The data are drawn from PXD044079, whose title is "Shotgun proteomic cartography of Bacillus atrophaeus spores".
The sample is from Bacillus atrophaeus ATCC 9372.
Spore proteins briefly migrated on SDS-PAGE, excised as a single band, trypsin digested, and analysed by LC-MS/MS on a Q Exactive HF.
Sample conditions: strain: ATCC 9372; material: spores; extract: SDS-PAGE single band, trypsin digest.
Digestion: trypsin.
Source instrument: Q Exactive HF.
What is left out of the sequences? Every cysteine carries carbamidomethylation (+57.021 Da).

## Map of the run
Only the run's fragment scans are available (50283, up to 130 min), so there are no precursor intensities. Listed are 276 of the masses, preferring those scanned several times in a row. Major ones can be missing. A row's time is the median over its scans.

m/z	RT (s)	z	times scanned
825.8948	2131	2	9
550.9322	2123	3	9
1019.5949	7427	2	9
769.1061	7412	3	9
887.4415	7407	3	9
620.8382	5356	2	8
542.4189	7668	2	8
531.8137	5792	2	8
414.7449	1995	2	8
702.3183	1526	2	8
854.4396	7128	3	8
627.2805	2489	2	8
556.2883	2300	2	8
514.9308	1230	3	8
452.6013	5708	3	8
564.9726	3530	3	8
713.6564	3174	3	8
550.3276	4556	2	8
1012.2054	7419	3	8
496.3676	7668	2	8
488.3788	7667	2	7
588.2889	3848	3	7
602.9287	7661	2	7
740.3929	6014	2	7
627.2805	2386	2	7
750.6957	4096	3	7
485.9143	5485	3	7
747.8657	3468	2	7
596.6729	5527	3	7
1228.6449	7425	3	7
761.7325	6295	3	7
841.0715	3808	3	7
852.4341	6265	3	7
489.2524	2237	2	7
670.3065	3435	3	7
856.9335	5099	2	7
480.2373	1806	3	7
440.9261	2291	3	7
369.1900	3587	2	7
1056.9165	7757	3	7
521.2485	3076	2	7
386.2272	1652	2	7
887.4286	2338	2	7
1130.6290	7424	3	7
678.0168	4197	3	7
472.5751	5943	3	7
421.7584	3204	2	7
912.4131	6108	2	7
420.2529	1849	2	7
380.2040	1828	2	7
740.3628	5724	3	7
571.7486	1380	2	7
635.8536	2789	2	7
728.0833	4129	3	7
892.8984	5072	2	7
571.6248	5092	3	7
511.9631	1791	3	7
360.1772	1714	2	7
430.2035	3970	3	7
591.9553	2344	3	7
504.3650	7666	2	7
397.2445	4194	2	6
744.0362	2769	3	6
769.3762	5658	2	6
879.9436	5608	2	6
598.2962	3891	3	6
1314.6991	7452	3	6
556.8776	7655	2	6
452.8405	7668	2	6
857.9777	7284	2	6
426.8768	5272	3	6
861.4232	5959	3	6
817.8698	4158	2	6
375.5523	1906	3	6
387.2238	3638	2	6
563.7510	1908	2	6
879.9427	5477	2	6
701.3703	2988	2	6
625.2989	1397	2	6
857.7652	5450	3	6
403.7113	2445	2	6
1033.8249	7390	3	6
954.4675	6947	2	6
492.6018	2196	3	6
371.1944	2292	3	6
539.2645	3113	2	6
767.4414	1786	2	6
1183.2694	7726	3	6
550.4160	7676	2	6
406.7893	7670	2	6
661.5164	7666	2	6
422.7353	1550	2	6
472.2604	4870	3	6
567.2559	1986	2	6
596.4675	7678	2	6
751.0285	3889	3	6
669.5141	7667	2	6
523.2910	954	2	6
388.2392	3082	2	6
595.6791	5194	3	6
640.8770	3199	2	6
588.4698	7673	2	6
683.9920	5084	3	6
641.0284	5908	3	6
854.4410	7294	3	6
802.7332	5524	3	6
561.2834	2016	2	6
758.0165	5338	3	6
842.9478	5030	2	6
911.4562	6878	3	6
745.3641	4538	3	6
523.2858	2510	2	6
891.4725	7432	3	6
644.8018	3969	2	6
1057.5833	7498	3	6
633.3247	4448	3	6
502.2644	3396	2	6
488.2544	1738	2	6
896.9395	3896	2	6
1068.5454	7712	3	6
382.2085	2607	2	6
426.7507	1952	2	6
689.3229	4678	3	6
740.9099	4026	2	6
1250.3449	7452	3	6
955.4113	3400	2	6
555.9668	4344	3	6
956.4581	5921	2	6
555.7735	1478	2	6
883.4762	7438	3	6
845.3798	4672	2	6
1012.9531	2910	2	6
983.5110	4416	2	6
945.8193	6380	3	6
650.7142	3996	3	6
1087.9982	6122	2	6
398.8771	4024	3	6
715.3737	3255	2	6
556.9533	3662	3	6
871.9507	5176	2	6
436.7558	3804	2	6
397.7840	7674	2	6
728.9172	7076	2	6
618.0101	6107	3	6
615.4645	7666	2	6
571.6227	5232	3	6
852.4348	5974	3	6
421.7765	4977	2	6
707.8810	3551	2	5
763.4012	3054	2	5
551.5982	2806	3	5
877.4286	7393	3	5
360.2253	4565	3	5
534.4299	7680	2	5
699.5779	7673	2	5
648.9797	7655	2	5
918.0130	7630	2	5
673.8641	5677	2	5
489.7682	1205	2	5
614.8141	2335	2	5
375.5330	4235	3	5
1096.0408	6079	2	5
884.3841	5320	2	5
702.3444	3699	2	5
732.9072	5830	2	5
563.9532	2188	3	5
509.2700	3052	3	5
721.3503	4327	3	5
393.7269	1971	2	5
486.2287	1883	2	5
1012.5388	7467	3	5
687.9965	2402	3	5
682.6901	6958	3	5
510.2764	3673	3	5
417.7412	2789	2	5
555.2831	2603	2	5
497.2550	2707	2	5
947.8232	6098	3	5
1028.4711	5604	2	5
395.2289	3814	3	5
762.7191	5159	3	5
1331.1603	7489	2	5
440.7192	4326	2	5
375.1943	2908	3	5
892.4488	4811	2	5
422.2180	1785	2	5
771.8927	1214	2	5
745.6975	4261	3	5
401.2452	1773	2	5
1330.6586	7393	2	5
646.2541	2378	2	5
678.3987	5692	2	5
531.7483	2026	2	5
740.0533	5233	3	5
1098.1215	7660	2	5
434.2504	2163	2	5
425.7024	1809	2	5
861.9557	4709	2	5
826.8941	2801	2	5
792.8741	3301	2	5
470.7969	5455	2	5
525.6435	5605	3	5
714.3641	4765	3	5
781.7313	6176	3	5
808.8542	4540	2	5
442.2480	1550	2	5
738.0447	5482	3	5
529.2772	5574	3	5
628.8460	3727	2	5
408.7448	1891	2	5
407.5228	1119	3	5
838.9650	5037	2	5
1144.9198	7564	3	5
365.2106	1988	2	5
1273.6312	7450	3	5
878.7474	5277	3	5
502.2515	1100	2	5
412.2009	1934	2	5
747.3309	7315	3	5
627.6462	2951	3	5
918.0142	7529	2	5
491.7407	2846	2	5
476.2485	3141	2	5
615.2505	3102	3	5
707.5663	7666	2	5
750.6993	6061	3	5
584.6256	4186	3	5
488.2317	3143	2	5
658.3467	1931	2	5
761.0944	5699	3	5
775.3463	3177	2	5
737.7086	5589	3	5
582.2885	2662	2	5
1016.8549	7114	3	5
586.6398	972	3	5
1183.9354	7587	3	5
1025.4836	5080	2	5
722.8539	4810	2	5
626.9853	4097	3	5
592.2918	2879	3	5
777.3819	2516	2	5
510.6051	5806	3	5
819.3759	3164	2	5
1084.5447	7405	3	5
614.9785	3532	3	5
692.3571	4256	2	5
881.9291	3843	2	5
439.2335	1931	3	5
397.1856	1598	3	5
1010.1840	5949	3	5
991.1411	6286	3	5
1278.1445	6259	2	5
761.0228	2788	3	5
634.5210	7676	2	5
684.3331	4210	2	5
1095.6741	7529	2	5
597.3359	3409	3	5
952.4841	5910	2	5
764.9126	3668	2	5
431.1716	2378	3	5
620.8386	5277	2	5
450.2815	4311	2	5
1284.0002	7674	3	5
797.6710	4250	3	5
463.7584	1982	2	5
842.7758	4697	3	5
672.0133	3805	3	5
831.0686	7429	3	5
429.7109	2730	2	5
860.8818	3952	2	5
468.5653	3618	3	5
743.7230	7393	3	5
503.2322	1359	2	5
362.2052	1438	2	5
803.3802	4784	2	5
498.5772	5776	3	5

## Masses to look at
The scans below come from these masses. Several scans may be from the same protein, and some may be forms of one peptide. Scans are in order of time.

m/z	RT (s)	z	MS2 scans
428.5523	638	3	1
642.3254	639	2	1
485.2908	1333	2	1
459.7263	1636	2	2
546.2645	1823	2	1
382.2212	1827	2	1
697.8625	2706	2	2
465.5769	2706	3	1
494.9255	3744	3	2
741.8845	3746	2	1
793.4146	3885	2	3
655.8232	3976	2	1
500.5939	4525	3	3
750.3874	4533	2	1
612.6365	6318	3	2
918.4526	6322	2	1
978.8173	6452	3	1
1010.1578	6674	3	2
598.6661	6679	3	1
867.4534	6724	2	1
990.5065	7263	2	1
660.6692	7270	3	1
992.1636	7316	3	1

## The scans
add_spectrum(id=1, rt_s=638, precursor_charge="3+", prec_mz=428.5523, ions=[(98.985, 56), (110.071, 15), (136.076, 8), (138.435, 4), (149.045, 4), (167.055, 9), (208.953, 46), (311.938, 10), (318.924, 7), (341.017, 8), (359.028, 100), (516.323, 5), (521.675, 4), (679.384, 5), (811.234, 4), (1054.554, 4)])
Putative peptide: HQMAHYVNKR (prob. 0.60)
Assignments: 110.071 imm(H) | 136.076 imm(Y) | 516.323 y_4 | 679.384 y_5

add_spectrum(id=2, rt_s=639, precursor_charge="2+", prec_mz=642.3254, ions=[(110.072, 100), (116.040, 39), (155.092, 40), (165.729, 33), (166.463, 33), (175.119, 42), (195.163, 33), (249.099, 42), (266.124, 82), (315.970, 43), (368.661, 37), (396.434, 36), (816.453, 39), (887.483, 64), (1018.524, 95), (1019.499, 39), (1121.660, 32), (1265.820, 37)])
Putative peptide: HQMAHYVNKR (prob. 0.90)
Assignments: 110.072 imm(H) | 175.119 y_1 | 249.099 b_2-NH3 | 266.124 b_2 | 816.453 y_6 | 887.483 y_7 | 1018.524 y_8

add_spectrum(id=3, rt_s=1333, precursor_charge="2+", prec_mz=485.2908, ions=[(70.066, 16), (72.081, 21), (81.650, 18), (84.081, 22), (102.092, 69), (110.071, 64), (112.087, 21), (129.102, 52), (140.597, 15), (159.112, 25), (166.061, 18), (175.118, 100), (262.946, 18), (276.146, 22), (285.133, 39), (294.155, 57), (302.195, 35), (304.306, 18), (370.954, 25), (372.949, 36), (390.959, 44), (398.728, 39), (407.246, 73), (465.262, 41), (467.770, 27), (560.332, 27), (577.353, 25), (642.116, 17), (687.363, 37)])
Putative peptide: GVHVFVRR (prob. 0.95)
Assignments: 72.081 imm(V) | 110.071 imm(H) | 112.087 imm(R-NH3) | 129.102 a_2 | 175.118 y_1 | 276.146 b_3-H2O | 294.155 b_3 | 398.728 y_6-NH3^2 | 407.246 y_6^2 | 560.332 y_4-NH3 | 577.353 y_4

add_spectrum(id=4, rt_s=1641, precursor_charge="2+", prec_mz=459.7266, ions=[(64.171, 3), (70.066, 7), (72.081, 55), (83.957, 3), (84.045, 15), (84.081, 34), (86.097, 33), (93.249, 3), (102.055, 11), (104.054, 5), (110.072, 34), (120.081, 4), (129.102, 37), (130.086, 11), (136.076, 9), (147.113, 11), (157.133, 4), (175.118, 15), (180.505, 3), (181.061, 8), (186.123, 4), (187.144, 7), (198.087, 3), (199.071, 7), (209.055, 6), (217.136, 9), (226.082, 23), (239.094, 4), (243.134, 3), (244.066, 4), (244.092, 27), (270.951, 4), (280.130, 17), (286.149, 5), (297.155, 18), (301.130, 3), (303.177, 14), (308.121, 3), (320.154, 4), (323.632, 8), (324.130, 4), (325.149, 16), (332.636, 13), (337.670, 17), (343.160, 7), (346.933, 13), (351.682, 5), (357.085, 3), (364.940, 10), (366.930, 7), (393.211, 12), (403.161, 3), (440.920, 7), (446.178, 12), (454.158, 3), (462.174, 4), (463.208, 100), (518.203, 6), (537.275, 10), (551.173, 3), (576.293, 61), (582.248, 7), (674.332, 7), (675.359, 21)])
Putative peptide: ENVICQR (prob. 0.99)
Assignments: 72.081 imm(V) | 84.045 imm(E-H2O) | 86.097 imm(L/I) | 102.055 a_1 | 175.118 y_1 | 226.082 b_2-H2O | 244.092 b_2 | 286.149 y_2-NH3 | 303.177 y_2 | 325.149 b_3-H2O | 343.160 b_3 | 446.178 y_3-NH3 | 463.208 y_3 | 576.293 y_4 | 675.359 y_5

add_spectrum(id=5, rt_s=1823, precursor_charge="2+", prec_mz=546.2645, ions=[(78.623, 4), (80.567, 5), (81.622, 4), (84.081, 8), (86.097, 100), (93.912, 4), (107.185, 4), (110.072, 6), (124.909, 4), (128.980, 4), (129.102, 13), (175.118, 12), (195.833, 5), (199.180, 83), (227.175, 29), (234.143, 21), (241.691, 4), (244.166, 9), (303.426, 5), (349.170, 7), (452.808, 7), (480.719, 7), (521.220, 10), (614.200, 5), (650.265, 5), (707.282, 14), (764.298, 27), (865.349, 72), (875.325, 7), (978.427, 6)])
Putative peptide: LLTGGEGDDSK (prob. 0.99)
Assignments: 84.081 imm(K-NH3) | 86.097 imm(L/I) | 129.102 y_1-H2O | 199.180 a_2 | 227.175 b_2 | 234.143 y_2 | 349.170 y_3 | 480.719 y_10-H2O^2 | 521.220 y_5 | 650.265 y_6 | 707.282 y_7 | 764.298 y_8 | 865.349 y_9 | 978.427 y_10

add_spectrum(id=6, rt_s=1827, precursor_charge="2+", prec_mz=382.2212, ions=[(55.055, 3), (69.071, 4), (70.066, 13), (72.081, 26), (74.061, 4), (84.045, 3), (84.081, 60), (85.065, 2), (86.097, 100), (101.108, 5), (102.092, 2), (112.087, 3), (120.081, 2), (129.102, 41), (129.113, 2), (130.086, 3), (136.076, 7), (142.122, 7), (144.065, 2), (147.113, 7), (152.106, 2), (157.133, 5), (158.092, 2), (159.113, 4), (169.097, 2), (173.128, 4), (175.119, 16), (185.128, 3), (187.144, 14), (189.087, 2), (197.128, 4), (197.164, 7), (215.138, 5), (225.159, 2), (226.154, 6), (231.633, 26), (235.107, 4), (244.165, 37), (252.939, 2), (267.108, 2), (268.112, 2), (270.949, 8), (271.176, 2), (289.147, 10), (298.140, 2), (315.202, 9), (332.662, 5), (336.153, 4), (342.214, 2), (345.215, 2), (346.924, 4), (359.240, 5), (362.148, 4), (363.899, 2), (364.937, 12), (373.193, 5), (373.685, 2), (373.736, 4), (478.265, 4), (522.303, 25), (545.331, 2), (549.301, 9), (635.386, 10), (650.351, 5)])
Putative peptide: ITAYAPK (prob. 0.99)
Assignments: 70.066 imm(P) | 74.061 imm(T) | 84.081 imm(K-NH3) | 86.097 imm(L/I) | 101.108 imm(K) | 129.102 y_1-H2O | 130.086 y_1-NH3 | 136.076 imm(Y) | 147.113 y_1 | 187.144 a_2 | 197.128 b_2-H2O | 215.138 b_2 | 226.154 y_2-H2O | 244.165 y_2 | 315.202 y_3 | 336.153 internal TAY | 478.265 y_4 | 549.301 y_5 | 650.351 y_6

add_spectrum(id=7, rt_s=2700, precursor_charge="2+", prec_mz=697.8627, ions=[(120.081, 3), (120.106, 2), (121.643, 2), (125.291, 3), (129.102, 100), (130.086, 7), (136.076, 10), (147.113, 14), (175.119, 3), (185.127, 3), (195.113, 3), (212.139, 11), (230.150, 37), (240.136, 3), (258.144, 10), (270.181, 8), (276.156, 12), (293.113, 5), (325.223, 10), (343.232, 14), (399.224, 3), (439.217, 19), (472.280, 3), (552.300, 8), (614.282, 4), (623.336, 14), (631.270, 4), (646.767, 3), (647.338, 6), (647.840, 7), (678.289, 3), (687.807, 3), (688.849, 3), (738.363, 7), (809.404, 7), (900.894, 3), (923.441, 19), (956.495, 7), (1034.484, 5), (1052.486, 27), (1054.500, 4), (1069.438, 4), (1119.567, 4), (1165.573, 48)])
Putative peptide: TKLENADALYEK (prob. 0.99)
Assignments: 129.102 y_1-H2O | 130.086 y_1-NH3 | 136.076 imm(Y) | 147.113 y_1 | 185.127 internal AL | 212.139 b_2-H2O | 230.150 b_2 | 258.144 y_2-H2O | 276.156 y_2 | 293.113 internal YE | 325.223 b_3-H2O | 343.232 b_3 | 439.217 y_3 | 472.280 b_4 | 552.300 y_4 | 623.336 y_5 | 647.338 y_11^2 | 647.840 y_11^2+i | 688.849 parent-H2O^2 | 738.363 y_6 | 809.404 y_7 | 923.441 y_8 | 956.495 b_9 | 1034.484 y_9-H2O | 1052.486 y_9 | 1119.567 b_10 | 1165.573 y_10

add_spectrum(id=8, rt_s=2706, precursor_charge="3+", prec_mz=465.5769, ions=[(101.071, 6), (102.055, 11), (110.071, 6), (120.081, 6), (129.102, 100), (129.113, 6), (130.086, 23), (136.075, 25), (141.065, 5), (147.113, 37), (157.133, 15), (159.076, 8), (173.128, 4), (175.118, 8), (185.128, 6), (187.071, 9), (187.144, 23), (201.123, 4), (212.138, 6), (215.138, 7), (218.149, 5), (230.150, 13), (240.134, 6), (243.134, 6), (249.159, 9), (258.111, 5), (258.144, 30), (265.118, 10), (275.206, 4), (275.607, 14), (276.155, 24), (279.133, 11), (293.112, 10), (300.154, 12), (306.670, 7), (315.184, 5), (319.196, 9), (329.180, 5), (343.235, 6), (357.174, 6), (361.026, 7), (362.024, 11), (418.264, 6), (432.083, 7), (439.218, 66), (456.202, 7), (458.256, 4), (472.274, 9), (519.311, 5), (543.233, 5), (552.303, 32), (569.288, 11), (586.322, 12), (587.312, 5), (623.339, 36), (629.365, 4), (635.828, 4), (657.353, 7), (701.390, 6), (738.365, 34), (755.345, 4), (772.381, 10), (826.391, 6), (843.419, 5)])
The same neutral mass as scan 7, in a different charge state and at about the same time. Recurring here: scan 7's b_3, b_4, y_1, y_2, y_3, y_4, y_5 and y_6.
Putative peptide: TKLENADALYEK (prob. 0.99)
Assignments: 102.055 imm(E) | 129.102 y_1-H2O | 130.086 y_1-NH3 | 136.075 imm(Y) | 147.113 y_1 | 157.133 internal AL-CO | 159.076 internal AD-CO | 185.128 internal AL | 187.071 internal AD | 212.138 b_2-H2O | 215.138 internal LE-CO | 230.150 b_2 | 243.134 internal LE | 258.144 y_2-H2O | 265.118 internal YE-CO | 276.155 y_2 | 293.112 internal YE | 300.154 internal DAL | 329.180 b_6^2 | 343.235 b_3 | 357.174 internal LEN | 439.218 y_3 | 472.274 b_4 | 552.303 y_4 | 569.288 b_5-NH3 | 586.322 b_5 | 623.339 y_5 | 629.365 a_6 | 657.353 b_6 | 738.365 y_6 | 772.381 b_7 | 826.391 b_8-NH3 | 843.419 b_8

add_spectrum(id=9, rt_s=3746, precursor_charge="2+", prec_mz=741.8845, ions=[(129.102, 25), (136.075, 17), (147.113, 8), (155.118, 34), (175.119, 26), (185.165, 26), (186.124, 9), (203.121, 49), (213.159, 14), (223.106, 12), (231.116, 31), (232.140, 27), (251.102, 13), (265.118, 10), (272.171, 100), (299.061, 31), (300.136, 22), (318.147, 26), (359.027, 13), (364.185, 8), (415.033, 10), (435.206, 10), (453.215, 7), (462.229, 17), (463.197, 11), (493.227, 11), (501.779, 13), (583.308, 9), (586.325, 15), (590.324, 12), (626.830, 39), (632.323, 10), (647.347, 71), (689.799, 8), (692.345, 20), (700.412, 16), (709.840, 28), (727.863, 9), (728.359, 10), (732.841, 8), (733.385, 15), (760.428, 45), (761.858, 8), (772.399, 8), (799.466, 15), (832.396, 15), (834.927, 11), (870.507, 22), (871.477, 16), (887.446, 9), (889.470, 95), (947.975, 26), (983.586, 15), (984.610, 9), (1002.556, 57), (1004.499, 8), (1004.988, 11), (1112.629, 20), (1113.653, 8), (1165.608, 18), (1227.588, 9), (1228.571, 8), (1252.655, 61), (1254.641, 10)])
Putative peptide: VMSYIEIGKTEGR (prob. 0.99)
Assignments: 136.075 imm(Y) | 175.119 y_1 | 186.124 internal GK | 203.121 a_2 | 223.106 internal SY-CO | 231.116 b_2 | 232.140 y_2 | 251.102 internal SY | 300.136 b_3-H2O | 318.147 b_3 | 364.185 internal SYI | 462.229 y_4 | 463.197 b_4-H2O | 493.227 internal SYIE | 501.779 y_9^2 | 583.308 y_10^2 | 590.324 y_5 | 626.830 y_11^2 | 647.347 y_6 | 692.345 y_12^2 | 760.428 y_7 | 889.470 y_8 | 1002.556 y_9 | 1004.499 b_9-NH3 | 1165.608 y_10 | 1252.655 y_11

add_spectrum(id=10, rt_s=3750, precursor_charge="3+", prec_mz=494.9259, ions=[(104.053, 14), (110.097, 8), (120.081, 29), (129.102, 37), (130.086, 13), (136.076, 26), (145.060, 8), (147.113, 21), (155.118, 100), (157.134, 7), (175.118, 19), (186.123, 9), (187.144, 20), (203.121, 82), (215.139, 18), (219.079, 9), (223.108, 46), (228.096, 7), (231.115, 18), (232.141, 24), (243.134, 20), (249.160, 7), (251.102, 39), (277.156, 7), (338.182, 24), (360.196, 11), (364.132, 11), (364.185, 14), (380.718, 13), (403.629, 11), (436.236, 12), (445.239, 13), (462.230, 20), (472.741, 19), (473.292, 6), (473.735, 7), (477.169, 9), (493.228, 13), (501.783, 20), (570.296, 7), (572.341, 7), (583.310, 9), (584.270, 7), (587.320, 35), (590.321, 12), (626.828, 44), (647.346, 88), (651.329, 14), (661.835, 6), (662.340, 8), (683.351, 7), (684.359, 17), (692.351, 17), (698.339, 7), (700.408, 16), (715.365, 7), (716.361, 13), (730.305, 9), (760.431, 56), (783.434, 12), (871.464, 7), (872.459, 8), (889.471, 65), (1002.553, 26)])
Same neutral mass as scan 9, in a different charge state and at about the same time. The peaks in common include that scan's y_6, y_7, y_8, y_9, y_9^2, y_10^2, y_11^2 and y_12^2.
Putative peptide: VMSYIEIGKTEGR (prob. 0.99)
Assignments: 104.053 imm(M) | 136.076 imm(Y) | 175.118 y_1 | 186.123 internal GK | 203.121 a_2 | 215.139 internal IE-CO | 219.079 internal MS | 223.108 y_4-NH3^2 | 231.115 b_2 | 232.141 y_2 | 243.134 internal IE | 249.160 internal YI-CO | 251.102 internal SY | 277.156 internal YI | 364.185 internal SYI | 380.718 y_7^2 | 436.236 y_8-H2O^2 | 445.239 y_8^2 | 462.230 y_4 | 493.228 internal SYIE | 501.783 y_9^2 | 583.310 y_10^2 | 590.321 y_5 | 626.828 y_11^2 | 647.346 y_6 | 683.351 y_12-H2O^2 | 692.351 y_12^2 | 760.431 y_7 | 871.464 y_8-H2O | 889.471 y_8 | 1002.553 y_9

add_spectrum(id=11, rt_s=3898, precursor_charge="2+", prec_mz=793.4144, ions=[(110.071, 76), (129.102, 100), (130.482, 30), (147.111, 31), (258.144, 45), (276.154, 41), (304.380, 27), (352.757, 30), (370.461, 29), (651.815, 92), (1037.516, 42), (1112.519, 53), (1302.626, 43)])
Putative peptide: AVIHQDVYDAVVEK (prob. 0.90)
Assignments: 110.071 imm(H) | 129.102 y_1-H2O | 147.111 y_1 | 258.144 y_2-H2O | 276.154 y_2 | 651.815 y_11^2 | 1037.516 y_9 | 1112.519 b_10 | 1302.626 y_11

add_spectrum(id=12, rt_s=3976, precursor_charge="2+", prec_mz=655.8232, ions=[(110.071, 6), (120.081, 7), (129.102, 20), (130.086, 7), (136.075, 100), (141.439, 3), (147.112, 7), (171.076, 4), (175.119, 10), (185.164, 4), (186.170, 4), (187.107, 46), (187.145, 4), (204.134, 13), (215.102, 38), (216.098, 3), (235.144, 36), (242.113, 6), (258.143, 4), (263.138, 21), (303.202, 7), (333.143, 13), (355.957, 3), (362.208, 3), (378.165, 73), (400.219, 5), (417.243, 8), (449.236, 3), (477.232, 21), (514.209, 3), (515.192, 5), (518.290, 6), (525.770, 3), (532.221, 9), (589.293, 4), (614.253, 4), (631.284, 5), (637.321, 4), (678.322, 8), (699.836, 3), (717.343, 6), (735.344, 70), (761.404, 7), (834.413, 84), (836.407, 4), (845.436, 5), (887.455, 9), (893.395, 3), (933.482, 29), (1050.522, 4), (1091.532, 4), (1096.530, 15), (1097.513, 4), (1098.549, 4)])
Putative peptide: DVYVVGCTNVGK (prob. 0.99)
Assignments: 129.102 y_1-H2O | 130.086 y_1-NH3 | 136.075 imm(Y) | 147.112 y_1 | 187.107 a_2 | 204.134 y_2 | 215.102 b_2 | 216.098 internal TN | 235.144 internal VY-CO | 263.138 internal VY | 303.202 y_3 | 362.208 internal VYV | 378.165 b_3 | 400.219 y_4-NH3 | 417.243 y_4 | 449.236 a_4 | 477.232 b_4 | 518.290 y_5 | 678.322 y_6 | 735.344 y_7 | 834.413 y_8 | 933.482 y_9

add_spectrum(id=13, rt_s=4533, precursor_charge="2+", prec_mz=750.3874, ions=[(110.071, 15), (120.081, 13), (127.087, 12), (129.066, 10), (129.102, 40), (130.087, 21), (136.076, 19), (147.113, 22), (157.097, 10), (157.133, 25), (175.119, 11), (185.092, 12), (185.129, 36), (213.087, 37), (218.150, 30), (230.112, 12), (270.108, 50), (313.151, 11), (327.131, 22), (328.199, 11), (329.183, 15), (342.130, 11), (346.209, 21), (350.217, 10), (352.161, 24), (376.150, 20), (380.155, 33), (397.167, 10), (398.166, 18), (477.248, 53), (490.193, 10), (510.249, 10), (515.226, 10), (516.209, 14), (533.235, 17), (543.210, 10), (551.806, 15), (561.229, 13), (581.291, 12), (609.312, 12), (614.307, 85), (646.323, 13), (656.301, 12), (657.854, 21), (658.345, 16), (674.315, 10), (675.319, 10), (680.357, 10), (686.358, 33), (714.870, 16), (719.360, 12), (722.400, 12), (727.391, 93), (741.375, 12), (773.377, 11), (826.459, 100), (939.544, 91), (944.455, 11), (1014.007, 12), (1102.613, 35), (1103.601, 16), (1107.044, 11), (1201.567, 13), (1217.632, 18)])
Putative peptide: AGGPDYLVLHMQAK (prob. 0.99)
Assignments: 110.071 imm(H) | 129.066 b_2 | 129.102 y_1-H2O | 130.087 y_1-NH3 | 136.076 imm(Y) | 147.113 y_1 | 185.092 internal PD-CO | 213.087 internal PD | 218.150 y_2 | 270.108 internal GPD | 327.131 internal GGPD | 328.199 y_3-H2O | 329.183 y_3-NH3 | 346.209 y_3 | 350.217 internal VLH | 376.150 internal PDY | 380.155 b_5-H2O | 397.167 internal HMQ | 398.166 b_5 | 477.248 y_4 | 510.249 internal LHMQ | 533.235 a_6 | 551.806 y_9^2 | 561.229 b_6 | 614.307 y_5 | 646.323 a_7 | 656.301 b_7-H2O | 674.315 b_7 | 686.358 y_12^2 | 714.870 y_13^2 | 727.391 y_6 | 741.375 parent-H2O^2 | 773.377 b_8 | 826.459 y_7 | 939.544 y_8 | 1102.613 y_9 | 1217.632 y_10

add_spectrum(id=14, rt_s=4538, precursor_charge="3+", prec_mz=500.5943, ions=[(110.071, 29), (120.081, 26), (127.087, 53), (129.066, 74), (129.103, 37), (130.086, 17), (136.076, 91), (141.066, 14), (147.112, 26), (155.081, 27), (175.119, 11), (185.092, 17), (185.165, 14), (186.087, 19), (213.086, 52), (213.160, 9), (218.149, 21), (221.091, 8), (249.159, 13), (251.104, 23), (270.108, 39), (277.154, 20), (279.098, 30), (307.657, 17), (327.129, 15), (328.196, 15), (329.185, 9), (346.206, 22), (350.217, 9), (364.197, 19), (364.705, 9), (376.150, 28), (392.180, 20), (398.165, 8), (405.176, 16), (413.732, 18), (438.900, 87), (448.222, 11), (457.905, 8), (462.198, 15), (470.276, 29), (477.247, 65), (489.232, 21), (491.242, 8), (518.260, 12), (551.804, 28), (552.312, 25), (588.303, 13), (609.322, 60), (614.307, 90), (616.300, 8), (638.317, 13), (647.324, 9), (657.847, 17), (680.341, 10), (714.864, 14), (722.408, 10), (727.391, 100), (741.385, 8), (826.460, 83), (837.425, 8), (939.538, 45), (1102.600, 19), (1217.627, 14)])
The same neutral mass as scan 13, in a different charge state and at about the same time. The peaks in common include scan 13's y_5, y_6, y_7, y_8, y_9, y_9^2, y_10 and y_13^2.
Putative peptide: AGGPDYLVLHMQAK (prob. 0.99)
Assignments: 110.071 imm(H) | 127.087 internal GP-CO | 129.066 b_2 | 129.103 y_1-H2O | 130.086 y_1-NH3 | 136.076 imm(Y) | 147.112 y_1 | 155.081 internal GP | 185.092 internal PD-CO | 185.165 internal LV-CO | 186.087 b_3 | 213.086 internal PD | 213.160 internal LV | 218.149 y_2 | 249.159 internal YL-CO | 251.104 internal DY-CO | 270.108 internal GPD | 277.154 internal YL | 279.098 internal DY | 307.657 y_5^2 | 327.129 internal GGPD | 328.196 y_3-H2O | 329.185 y_3-NH3 | 346.206 y_3 | 350.217 internal VLH | 364.197 y_6^2 | 376.150 internal PDY | 392.180 internal DYL | 398.165 b_5 | 413.732 y_7^2 | 438.900 y_11^3 | 457.905 y_12^3 | 470.276 y_8^2 | 477.247 y_4 | 489.232 internal PDYL | 551.804 y_9^2 | 588.303 internal PDYLV | 609.322 y_10^2 | 614.307 y_5 | 657.847 y_11^2 | 714.864 y_13^2 | 727.391 y_6 | 826.460 y_7 | 939.538 y_8 | 1102.600 y_9 | 1217.627 y_10

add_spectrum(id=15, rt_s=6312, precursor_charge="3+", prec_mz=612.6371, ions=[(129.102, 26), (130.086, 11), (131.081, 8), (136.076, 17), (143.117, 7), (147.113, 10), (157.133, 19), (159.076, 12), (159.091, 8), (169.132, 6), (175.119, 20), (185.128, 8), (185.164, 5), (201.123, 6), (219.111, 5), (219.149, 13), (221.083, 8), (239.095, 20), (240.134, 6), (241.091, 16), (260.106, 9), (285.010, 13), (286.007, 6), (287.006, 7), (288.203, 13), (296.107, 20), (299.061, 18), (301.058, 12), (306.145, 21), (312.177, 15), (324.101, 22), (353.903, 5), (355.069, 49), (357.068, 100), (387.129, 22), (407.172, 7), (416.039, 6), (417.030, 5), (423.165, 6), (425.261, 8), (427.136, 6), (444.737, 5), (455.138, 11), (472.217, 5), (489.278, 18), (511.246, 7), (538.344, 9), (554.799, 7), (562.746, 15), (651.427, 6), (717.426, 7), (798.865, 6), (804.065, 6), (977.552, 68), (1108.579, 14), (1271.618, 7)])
Putative peptide: SAFVCYMPNDLLIHR (prob. 0.99)
Assignments: 131.081 a_2 | 136.076 imm(Y) | 159.076 b_2 | 175.119 y_1 | 306.145 b_3 | 312.177 y_2 | 407.172 internal FVC | 425.261 y_3 | 455.138 internal CYM | 489.278 y_8^2 | 538.344 y_4 | 554.799 y_9^2 | 651.427 y_5 | 977.552 y_8 | 1108.579 y_9

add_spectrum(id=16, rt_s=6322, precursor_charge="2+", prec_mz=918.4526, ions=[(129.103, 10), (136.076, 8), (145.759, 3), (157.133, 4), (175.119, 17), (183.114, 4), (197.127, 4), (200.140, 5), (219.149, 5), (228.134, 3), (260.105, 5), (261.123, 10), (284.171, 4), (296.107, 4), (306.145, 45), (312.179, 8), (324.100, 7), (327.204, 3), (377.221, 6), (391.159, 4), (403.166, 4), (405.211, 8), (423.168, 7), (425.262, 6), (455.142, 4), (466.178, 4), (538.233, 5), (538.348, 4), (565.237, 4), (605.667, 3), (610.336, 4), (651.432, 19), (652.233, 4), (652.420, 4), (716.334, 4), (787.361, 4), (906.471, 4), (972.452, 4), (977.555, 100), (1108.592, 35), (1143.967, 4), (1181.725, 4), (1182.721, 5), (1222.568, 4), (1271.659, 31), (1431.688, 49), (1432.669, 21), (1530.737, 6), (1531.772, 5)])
The same neutral mass as scan 15, at another charge and at about the same time. The peaks in common include scan 15's b_3, y_1, y_2, y_3, y_4, y_5, y_8 and y_9.
Putative peptide: SAFVCYMPNDLLIHR (prob. 0.99)
Assignments: 136.076 imm(Y) | 175.119 y_1 | 260.105 internal VC | 296.107 internal CY-CO | 306.145 b_3 | 312.179 y_2 | 324.100 internal CY | 377.221 a_4 | 405.211 b_4 | 423.168 internal VCY | 425.262 y_3 | 455.142 internal CYM | 538.348 y_4 | 565.237 b_5 | 651.432 y_5 | 977.555 y_8 | 1108.592 y_9 | 1271.659 y_10 | 1431.688 y_11

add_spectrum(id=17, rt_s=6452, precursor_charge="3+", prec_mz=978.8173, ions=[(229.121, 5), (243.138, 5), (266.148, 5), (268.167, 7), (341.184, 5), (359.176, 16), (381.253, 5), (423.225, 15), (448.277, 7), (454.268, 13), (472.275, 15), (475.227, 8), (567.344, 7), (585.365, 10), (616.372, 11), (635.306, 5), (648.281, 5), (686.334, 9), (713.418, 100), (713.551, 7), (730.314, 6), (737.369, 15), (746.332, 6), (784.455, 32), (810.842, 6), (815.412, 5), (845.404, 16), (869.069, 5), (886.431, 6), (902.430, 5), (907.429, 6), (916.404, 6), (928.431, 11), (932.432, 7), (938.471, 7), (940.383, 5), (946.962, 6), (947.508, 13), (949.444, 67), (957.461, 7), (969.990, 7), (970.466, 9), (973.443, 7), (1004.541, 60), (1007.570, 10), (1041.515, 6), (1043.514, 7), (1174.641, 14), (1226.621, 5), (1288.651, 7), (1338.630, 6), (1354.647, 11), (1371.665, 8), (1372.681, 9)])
Putative peptide: VVCIGCGVTIQTEDNNGLGYAPPASLTK (prob. 0.90)
Assignments: 266.148 internal APP | 359.176 b_3 | 448.277 y_4 | 616.372 y_6 | 713.418 y_7 | 746.332 b_7 | 784.455 y_8 | 845.404 b_8 | 928.431 b_9-H2O | 938.471 y_18^2 | 947.508 y_9 | 1004.541 y_10 | 1041.515 b_10-H2O | 1174.641 y_12 | 1288.651 b_12
Further peaks fit a co-eluting peptide: SLLSAIPLPDPDYERNR, charge 2, m/z 978.52; its peaks: 472.275 b_5 | 585.365 b_6 | 737.369 y_5 | 949.444 y_7 | 1371.665 y_11

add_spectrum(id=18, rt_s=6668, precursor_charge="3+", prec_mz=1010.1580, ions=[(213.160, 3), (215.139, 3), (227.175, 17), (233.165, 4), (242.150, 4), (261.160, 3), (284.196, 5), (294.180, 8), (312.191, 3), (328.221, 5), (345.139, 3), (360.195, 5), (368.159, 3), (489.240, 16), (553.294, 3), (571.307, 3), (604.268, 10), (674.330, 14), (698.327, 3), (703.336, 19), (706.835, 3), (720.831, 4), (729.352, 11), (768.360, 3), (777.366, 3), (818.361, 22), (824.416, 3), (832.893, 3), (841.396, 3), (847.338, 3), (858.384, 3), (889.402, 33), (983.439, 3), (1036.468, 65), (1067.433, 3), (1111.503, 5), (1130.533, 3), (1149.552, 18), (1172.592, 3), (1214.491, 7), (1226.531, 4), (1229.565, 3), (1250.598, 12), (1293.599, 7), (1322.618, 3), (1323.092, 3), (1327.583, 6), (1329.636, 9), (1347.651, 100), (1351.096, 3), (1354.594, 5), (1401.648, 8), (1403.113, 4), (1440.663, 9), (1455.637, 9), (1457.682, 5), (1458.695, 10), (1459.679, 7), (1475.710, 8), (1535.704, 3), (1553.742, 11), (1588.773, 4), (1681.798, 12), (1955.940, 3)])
Putative peptide: LLTGGEGDDSKGYFIQPTIFADVDENAR (prob. 0.99)
Assignments: 215.139 internal LT | 227.175 b_2 | 233.165 internal FI-CO | 242.150 internal IQ | 261.160 internal FI | 294.180 internal PTI-H2O | 312.191 internal PTI | 328.221 b_3 | 345.139 internal TGGE | 360.195 y_3 | 368.159 internal GYF | 489.240 y_4 | 553.294 b_6-H2O | 571.307 b_6 | 604.268 y_5 | 674.330 y_12^2 | 703.336 y_6 | 720.831 b_14^2 | 729.352 y_13-H2O^2 | 768.360 b_15-H2O^2 | 777.366 b_15^2 | 818.361 y_7 | 832.893 b_16-NH3^2 | 841.396 b_16^2 | 858.384 b_9 | 889.402 y_8 | 1036.468 y_9 | 1130.533 b_12 | 1149.552 y_10 | 1229.565 y_22^2 | 1250.598 y_11 | 1293.599 b_13 | 1322.618 y_24^2 | 1329.636 y_12-H2O | 1347.651 y_12 | 1401.648 y_26^2 | 1440.663 b_14 | 1457.682 y_13-H2O | 1458.695 y_13-NH3 | 1475.710 y_13 | 1553.742 b_15 | 1588.773 y_14 | 1681.798 b_16 | 1955.940 y_17

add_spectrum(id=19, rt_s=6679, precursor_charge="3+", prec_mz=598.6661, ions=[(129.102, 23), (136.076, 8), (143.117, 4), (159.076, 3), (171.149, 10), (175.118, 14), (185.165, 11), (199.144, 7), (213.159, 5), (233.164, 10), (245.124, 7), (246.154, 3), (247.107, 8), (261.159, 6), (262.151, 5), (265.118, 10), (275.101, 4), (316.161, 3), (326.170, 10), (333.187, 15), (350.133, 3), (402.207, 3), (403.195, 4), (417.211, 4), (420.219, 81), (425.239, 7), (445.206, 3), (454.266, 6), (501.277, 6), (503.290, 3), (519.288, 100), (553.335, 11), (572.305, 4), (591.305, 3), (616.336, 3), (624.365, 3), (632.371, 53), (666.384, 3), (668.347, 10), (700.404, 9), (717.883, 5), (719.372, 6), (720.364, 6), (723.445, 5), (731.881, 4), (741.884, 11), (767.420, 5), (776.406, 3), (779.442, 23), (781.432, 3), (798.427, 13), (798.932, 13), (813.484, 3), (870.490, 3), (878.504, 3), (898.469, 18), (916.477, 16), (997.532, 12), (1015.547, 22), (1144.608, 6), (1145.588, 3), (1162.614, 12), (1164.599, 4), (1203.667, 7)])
Putative peptide: EYGLKPLDVFLVSASR (prob. 0.99)
Assignments: 136.076 imm(Y) | 159.076 internal SA | 175.118 y_1 | 185.165 internal LV-CO | 213.159 internal LV | 233.164 internal FL-CO | 245.124 y_2-NH3 | 261.159 internal FL | 262.151 y_2 | 265.118 a_2 | 275.101 b_2-H2O | 316.161 y_3-NH3 | 326.170 internal PLD | 333.187 y_3 | 350.133 b_3 | 402.207 y_4-H2O | 403.195 y_4-NH3 | 420.219 y_4 | 425.239 internal PLDV | 445.206 b_4-H2O | 454.266 internal KPLD | 501.277 y_5-H2O | 519.288 y_5 | 572.305 internal PLDVF | 591.305 b_5 | 632.371 y_6 | 666.384 y_12^2 | 779.442 y_7 | 878.504 y_8 | 898.469 b_8-H2O | 916.477 b_8 | 997.532 b_9-H2O | 1015.547 b_9 | 1144.608 b_10-H2O | 1145.588 b_10-NH3 | 1162.614 b_10 | 1203.667 y_11

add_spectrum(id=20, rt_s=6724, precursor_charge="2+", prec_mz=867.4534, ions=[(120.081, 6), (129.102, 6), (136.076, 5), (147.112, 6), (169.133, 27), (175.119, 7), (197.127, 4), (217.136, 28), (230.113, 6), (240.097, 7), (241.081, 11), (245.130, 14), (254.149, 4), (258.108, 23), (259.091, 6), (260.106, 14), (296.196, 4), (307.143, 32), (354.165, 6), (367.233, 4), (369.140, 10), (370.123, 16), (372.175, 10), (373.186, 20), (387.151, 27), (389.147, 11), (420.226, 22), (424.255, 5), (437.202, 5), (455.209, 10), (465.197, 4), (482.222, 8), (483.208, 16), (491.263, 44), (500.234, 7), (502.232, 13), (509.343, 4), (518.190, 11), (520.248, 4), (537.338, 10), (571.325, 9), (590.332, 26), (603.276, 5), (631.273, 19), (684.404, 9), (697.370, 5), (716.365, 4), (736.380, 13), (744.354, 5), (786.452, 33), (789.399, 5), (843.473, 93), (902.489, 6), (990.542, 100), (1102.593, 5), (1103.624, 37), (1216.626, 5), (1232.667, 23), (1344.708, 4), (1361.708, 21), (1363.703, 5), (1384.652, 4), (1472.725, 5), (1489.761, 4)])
Putative peptide: LMQEEIFGPVVALCK (prob. 0.99)
Assignments: 120.081 imm(F) | 129.102 y_1-H2O | 147.112 y_1 | 169.133 internal PV-CO | 197.127 internal PV | 217.136 a_2 | 230.113 internal QE-CO | 240.097 internal QE-H2O | 241.081 internal EE-H2O | 245.130 b_2 | 254.149 internal GPV | 258.108 internal QE | 259.091 internal EE | 260.106 internal MQ | 296.196 internal PVV | 307.143 y_2 | 354.165 internal EEI-H2O | 367.233 internal PVVA | 369.140 internal QEE-H2O | 372.175 internal EEI | 373.186 b_3 | 387.151 internal QEE | 389.147 internal MQE | 420.226 y_3 | 491.263 y_4 | 500.234 internal QEEI | 502.232 b_4 | 518.190 internal MQEE | 590.332 y_5 | 603.276 a_5 | 631.273 b_5 | 716.365 a_6 | 736.380 y_13-H2O^2 | 744.354 b_6 | 786.452 y_7 | 843.473 y_8 | 990.542 y_9 | 1103.624 y_10 | 1232.667 y_11 | 1361.708 y_12 | 1489.761 y_13

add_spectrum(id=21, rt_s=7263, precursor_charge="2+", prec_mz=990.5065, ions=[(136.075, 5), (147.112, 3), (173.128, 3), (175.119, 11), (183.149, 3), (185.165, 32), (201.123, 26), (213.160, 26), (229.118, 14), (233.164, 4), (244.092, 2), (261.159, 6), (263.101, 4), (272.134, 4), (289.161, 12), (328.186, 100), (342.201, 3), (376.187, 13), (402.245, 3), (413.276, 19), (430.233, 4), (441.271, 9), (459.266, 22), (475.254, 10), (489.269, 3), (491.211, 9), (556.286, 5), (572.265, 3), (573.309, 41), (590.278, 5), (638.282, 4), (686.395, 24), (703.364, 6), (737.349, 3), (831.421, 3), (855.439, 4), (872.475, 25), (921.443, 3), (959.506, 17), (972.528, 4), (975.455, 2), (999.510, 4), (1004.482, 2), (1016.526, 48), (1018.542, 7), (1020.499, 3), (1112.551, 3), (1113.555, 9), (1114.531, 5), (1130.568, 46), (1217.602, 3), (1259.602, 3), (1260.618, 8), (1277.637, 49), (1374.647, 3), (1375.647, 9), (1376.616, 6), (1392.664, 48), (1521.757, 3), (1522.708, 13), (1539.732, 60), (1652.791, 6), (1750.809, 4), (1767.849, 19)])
Putative peptide: IVDIFDFNGSWINGLNR (prob. 0.99)
Assignments: 175.119 y_1 | 185.165 a_2 | 201.123 internal DI-CO | 213.160 b_2 | 229.118 internal DI | 233.164 internal IF-CO | 261.159 internal IF | 263.101 internal FD | 272.134 y_2-NH3 | 289.161 y_2 | 328.186 b_3 | 376.187 internal DIF | 402.245 y_3 | 413.276 a_4 | 441.271 b_4 | 459.266 y_4 | 475.254 internal VDIF | 491.211 internal DIFD | 556.286 y_5-NH3 | 573.309 y_5 | 686.395 y_6 | 703.364 b_6 | 855.439 y_7-NH3 | 872.475 y_7 | 959.506 y_8 | 1016.526 y_9 | 1112.551 y_10-H2O | 1130.568 y_10 | 1260.618 y_11-NH3 | 1277.637 y_11 | 1374.647 y_12-H2O | 1375.647 y_12-NH3 | 1392.664 y_12 | 1522.708 y_13-NH3 | 1539.732 y_13 | 1750.809 y_15-NH3 | 1767.849 y_15

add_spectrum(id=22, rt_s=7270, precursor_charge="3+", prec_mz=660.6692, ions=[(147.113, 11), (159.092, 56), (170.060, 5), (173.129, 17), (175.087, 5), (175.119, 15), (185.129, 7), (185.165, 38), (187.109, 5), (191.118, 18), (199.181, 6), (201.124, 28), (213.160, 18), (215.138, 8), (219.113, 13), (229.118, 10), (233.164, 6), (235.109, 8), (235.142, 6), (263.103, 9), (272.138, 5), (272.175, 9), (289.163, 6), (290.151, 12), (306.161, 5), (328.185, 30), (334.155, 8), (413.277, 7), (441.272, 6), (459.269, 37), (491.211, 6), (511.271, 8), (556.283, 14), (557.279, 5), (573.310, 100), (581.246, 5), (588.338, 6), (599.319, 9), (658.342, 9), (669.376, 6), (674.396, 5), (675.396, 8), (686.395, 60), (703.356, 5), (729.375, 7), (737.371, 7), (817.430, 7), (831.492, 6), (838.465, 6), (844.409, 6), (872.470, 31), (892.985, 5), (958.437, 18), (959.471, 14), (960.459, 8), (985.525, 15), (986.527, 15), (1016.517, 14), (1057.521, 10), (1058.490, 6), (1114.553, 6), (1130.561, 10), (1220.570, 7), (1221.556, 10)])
The same neutral mass as scan 21, at another charge and at about the same time. Recurring here: that scan's y_1, y_2, y_4, y_5, y_6, y_7, y_9 and y_10.
Putative peptide: IVDIFDFNGSWINGLNR (prob. 0.99)
Assignments: 159.092 imm(W) | 175.119 y_1 | 185.165 a_2 | 201.124 internal DI-CO | 213.160 b_2 | 229.118 internal DI | 235.109 internal FD-CO | 263.103 internal FD | 272.138 y_2-NH3 | 289.163 y_2 | 328.185 b_3 | 413.277 a_4 | 441.272 b_4 | 459.269 y_4 | 491.211 internal DIFD | 556.283 y_5-NH3 | 557.279 y_10-NH3^2 | 573.310 y_5 | 588.338 b_5 | 669.376 y_6-NH3 | 686.395 y_6 | 703.356 b_6 | 872.470 y_7 | 1016.517 y_9 | 1130.561 y_10

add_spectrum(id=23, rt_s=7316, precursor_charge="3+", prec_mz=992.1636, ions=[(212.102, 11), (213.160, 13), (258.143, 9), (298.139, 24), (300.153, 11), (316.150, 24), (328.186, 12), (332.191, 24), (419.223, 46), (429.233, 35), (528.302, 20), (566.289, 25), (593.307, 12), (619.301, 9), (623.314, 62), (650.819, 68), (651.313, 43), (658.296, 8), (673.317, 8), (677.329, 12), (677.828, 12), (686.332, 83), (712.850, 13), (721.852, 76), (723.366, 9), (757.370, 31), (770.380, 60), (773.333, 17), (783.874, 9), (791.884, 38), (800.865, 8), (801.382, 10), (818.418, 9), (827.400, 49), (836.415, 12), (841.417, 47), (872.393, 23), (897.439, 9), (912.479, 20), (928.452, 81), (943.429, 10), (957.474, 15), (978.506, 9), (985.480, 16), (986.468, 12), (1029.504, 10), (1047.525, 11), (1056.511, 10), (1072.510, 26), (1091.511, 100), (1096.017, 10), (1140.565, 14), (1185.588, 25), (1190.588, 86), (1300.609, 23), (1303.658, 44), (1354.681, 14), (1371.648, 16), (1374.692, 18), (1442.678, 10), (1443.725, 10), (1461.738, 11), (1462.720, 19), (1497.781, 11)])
Putative peptide: DTVLVDKDADLDAAASAIVYSAFGFSGQK (prob. 0.99)
Assignments: 213.160 internal VL | 258.143 y_2-NH3 | 298.139 b_3-H2O | 300.153 internal ADL | 316.150 b_3 | 328.186 internal LVD | 332.191 y_3 | 419.223 y_4 | 429.233 b_4 | 528.302 b_5 | 566.289 y_5 | 593.307 b_11^2 | 623.314 y_6 | 650.819 b_12^2 | 677.329 b_13-H2O^2 | 677.828 b_13-NH3^2 | 686.332 b_13^2 | 712.850 b_14-H2O^2 | 721.852 b_14^2 | 757.370 b_15^2 | 770.380 y_7 | 791.884 b_16-H2O^2 | 827.400 b_17-H2O^2 | 836.415 b_17^2 | 841.417 y_8 | 928.452 y_9 | 957.474 b_9 | 986.468 parent-NH3^3 | 1072.510 b_10 | 1091.511 y_10 | 1185.588 b_11 | 1190.588 y_11 | 1300.609 b_12 | 1303.658 y_12 | 1371.648 b_13 | 1374.692 y_13 | 1442.678 b_14 | 1443.725 y_14-H2O | 1461.738 y_14

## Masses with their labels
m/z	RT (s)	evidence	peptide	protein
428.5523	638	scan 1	HQMAHYVNKR (uncertain)	GTP-binding protein YqeH (A0ABM5LZ54), if the peptide is right
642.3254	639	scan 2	HQMAHYVNKR	GTP-binding protein YqeH (A0ABM5LZ54)
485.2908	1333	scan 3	GVHVFVRR	GTP-binding protein YqeH (A0ABM5LZ54)
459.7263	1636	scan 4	ENVICQR	GTP-binding protein YqeH (A0ABM5LZ54)
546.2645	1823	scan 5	LLTGGEGDDSK	rocA
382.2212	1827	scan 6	ITAYAPK	GTP-binding protein YqeH (A0ABM5LZ54)
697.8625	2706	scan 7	TKLENADALYEK	GTP-binding protein YqeH (A0ABM5LZ54)
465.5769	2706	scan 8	TKLENADALYEK	GTP-binding protein YqeH (A0ABM5LZ54)
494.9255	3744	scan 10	VMSYIEIGKTEGR	rocA
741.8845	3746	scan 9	VMSYIEIGKTEGR	rocA
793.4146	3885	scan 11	AVIHQDVYDAVVEK	rocA
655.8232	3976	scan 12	DVYVVGCTNVGK	GTP-binding protein YqeH (A0ABM5LZ54)
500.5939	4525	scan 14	AGGPDYLVLHMQAK	rocA
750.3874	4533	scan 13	AGGPDYLVLHMQAK	rocA
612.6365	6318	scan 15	SAFVCYMPNDLLIHR	GTP-binding protein YqeH (A0ABM5LZ54)
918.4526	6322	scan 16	SAFVCYMPNDLLIHR	GTP-binding protein YqeH (A0ABM5LZ54)
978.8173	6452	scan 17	VVCIGCGVTIQTEDNNGLGYAPPASLTK	GTP-binding protein YqeH (A0ABM5LZ54)
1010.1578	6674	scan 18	LLTGGEGDDSKGYFIQPTIFADVDENAR	rocA
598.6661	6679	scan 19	EYGLKPLDVFLVSASR	GTP-binding protein YqeH (A0ABM5LZ54)
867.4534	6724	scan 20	LMQEEIFGPVVALCK	rocA
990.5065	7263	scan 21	IVDIFDFNGSWINGLNR	GTP-binding protein YqeH (A0ABM5LZ54)
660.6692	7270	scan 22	IVDIFDFNGSWINGLNR	GTP-binding protein YqeH (A0ABM5LZ54)
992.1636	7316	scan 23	DTVLVDKDADLDAAASAIVYSAFGFSGQK	rocA

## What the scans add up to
- Scans 2, 3, 4, 6, 7, 8, 12, 15, 16, 17, 19, 21 and 22: 10 peptides of GTP-binding protein YqeH (BATR1942_11155, A0ABM5LZ54). These scans cover residues 4-38, 75-91, 127-142, 161-172, 223-232, 272-298 and 349-363 of its 366 residues. Scan 1 may belong here too.
- Scans 5, 9, 10, 11, 13, 14, 18, 20 and 23: 7 peptides of 1-pyrroline-5-carboxylate dehydrogenase (rocA, A0ABM5LUC8). These scans cover residues 291-319, 326-339, 371-426 and 496-509 of its 515 residues.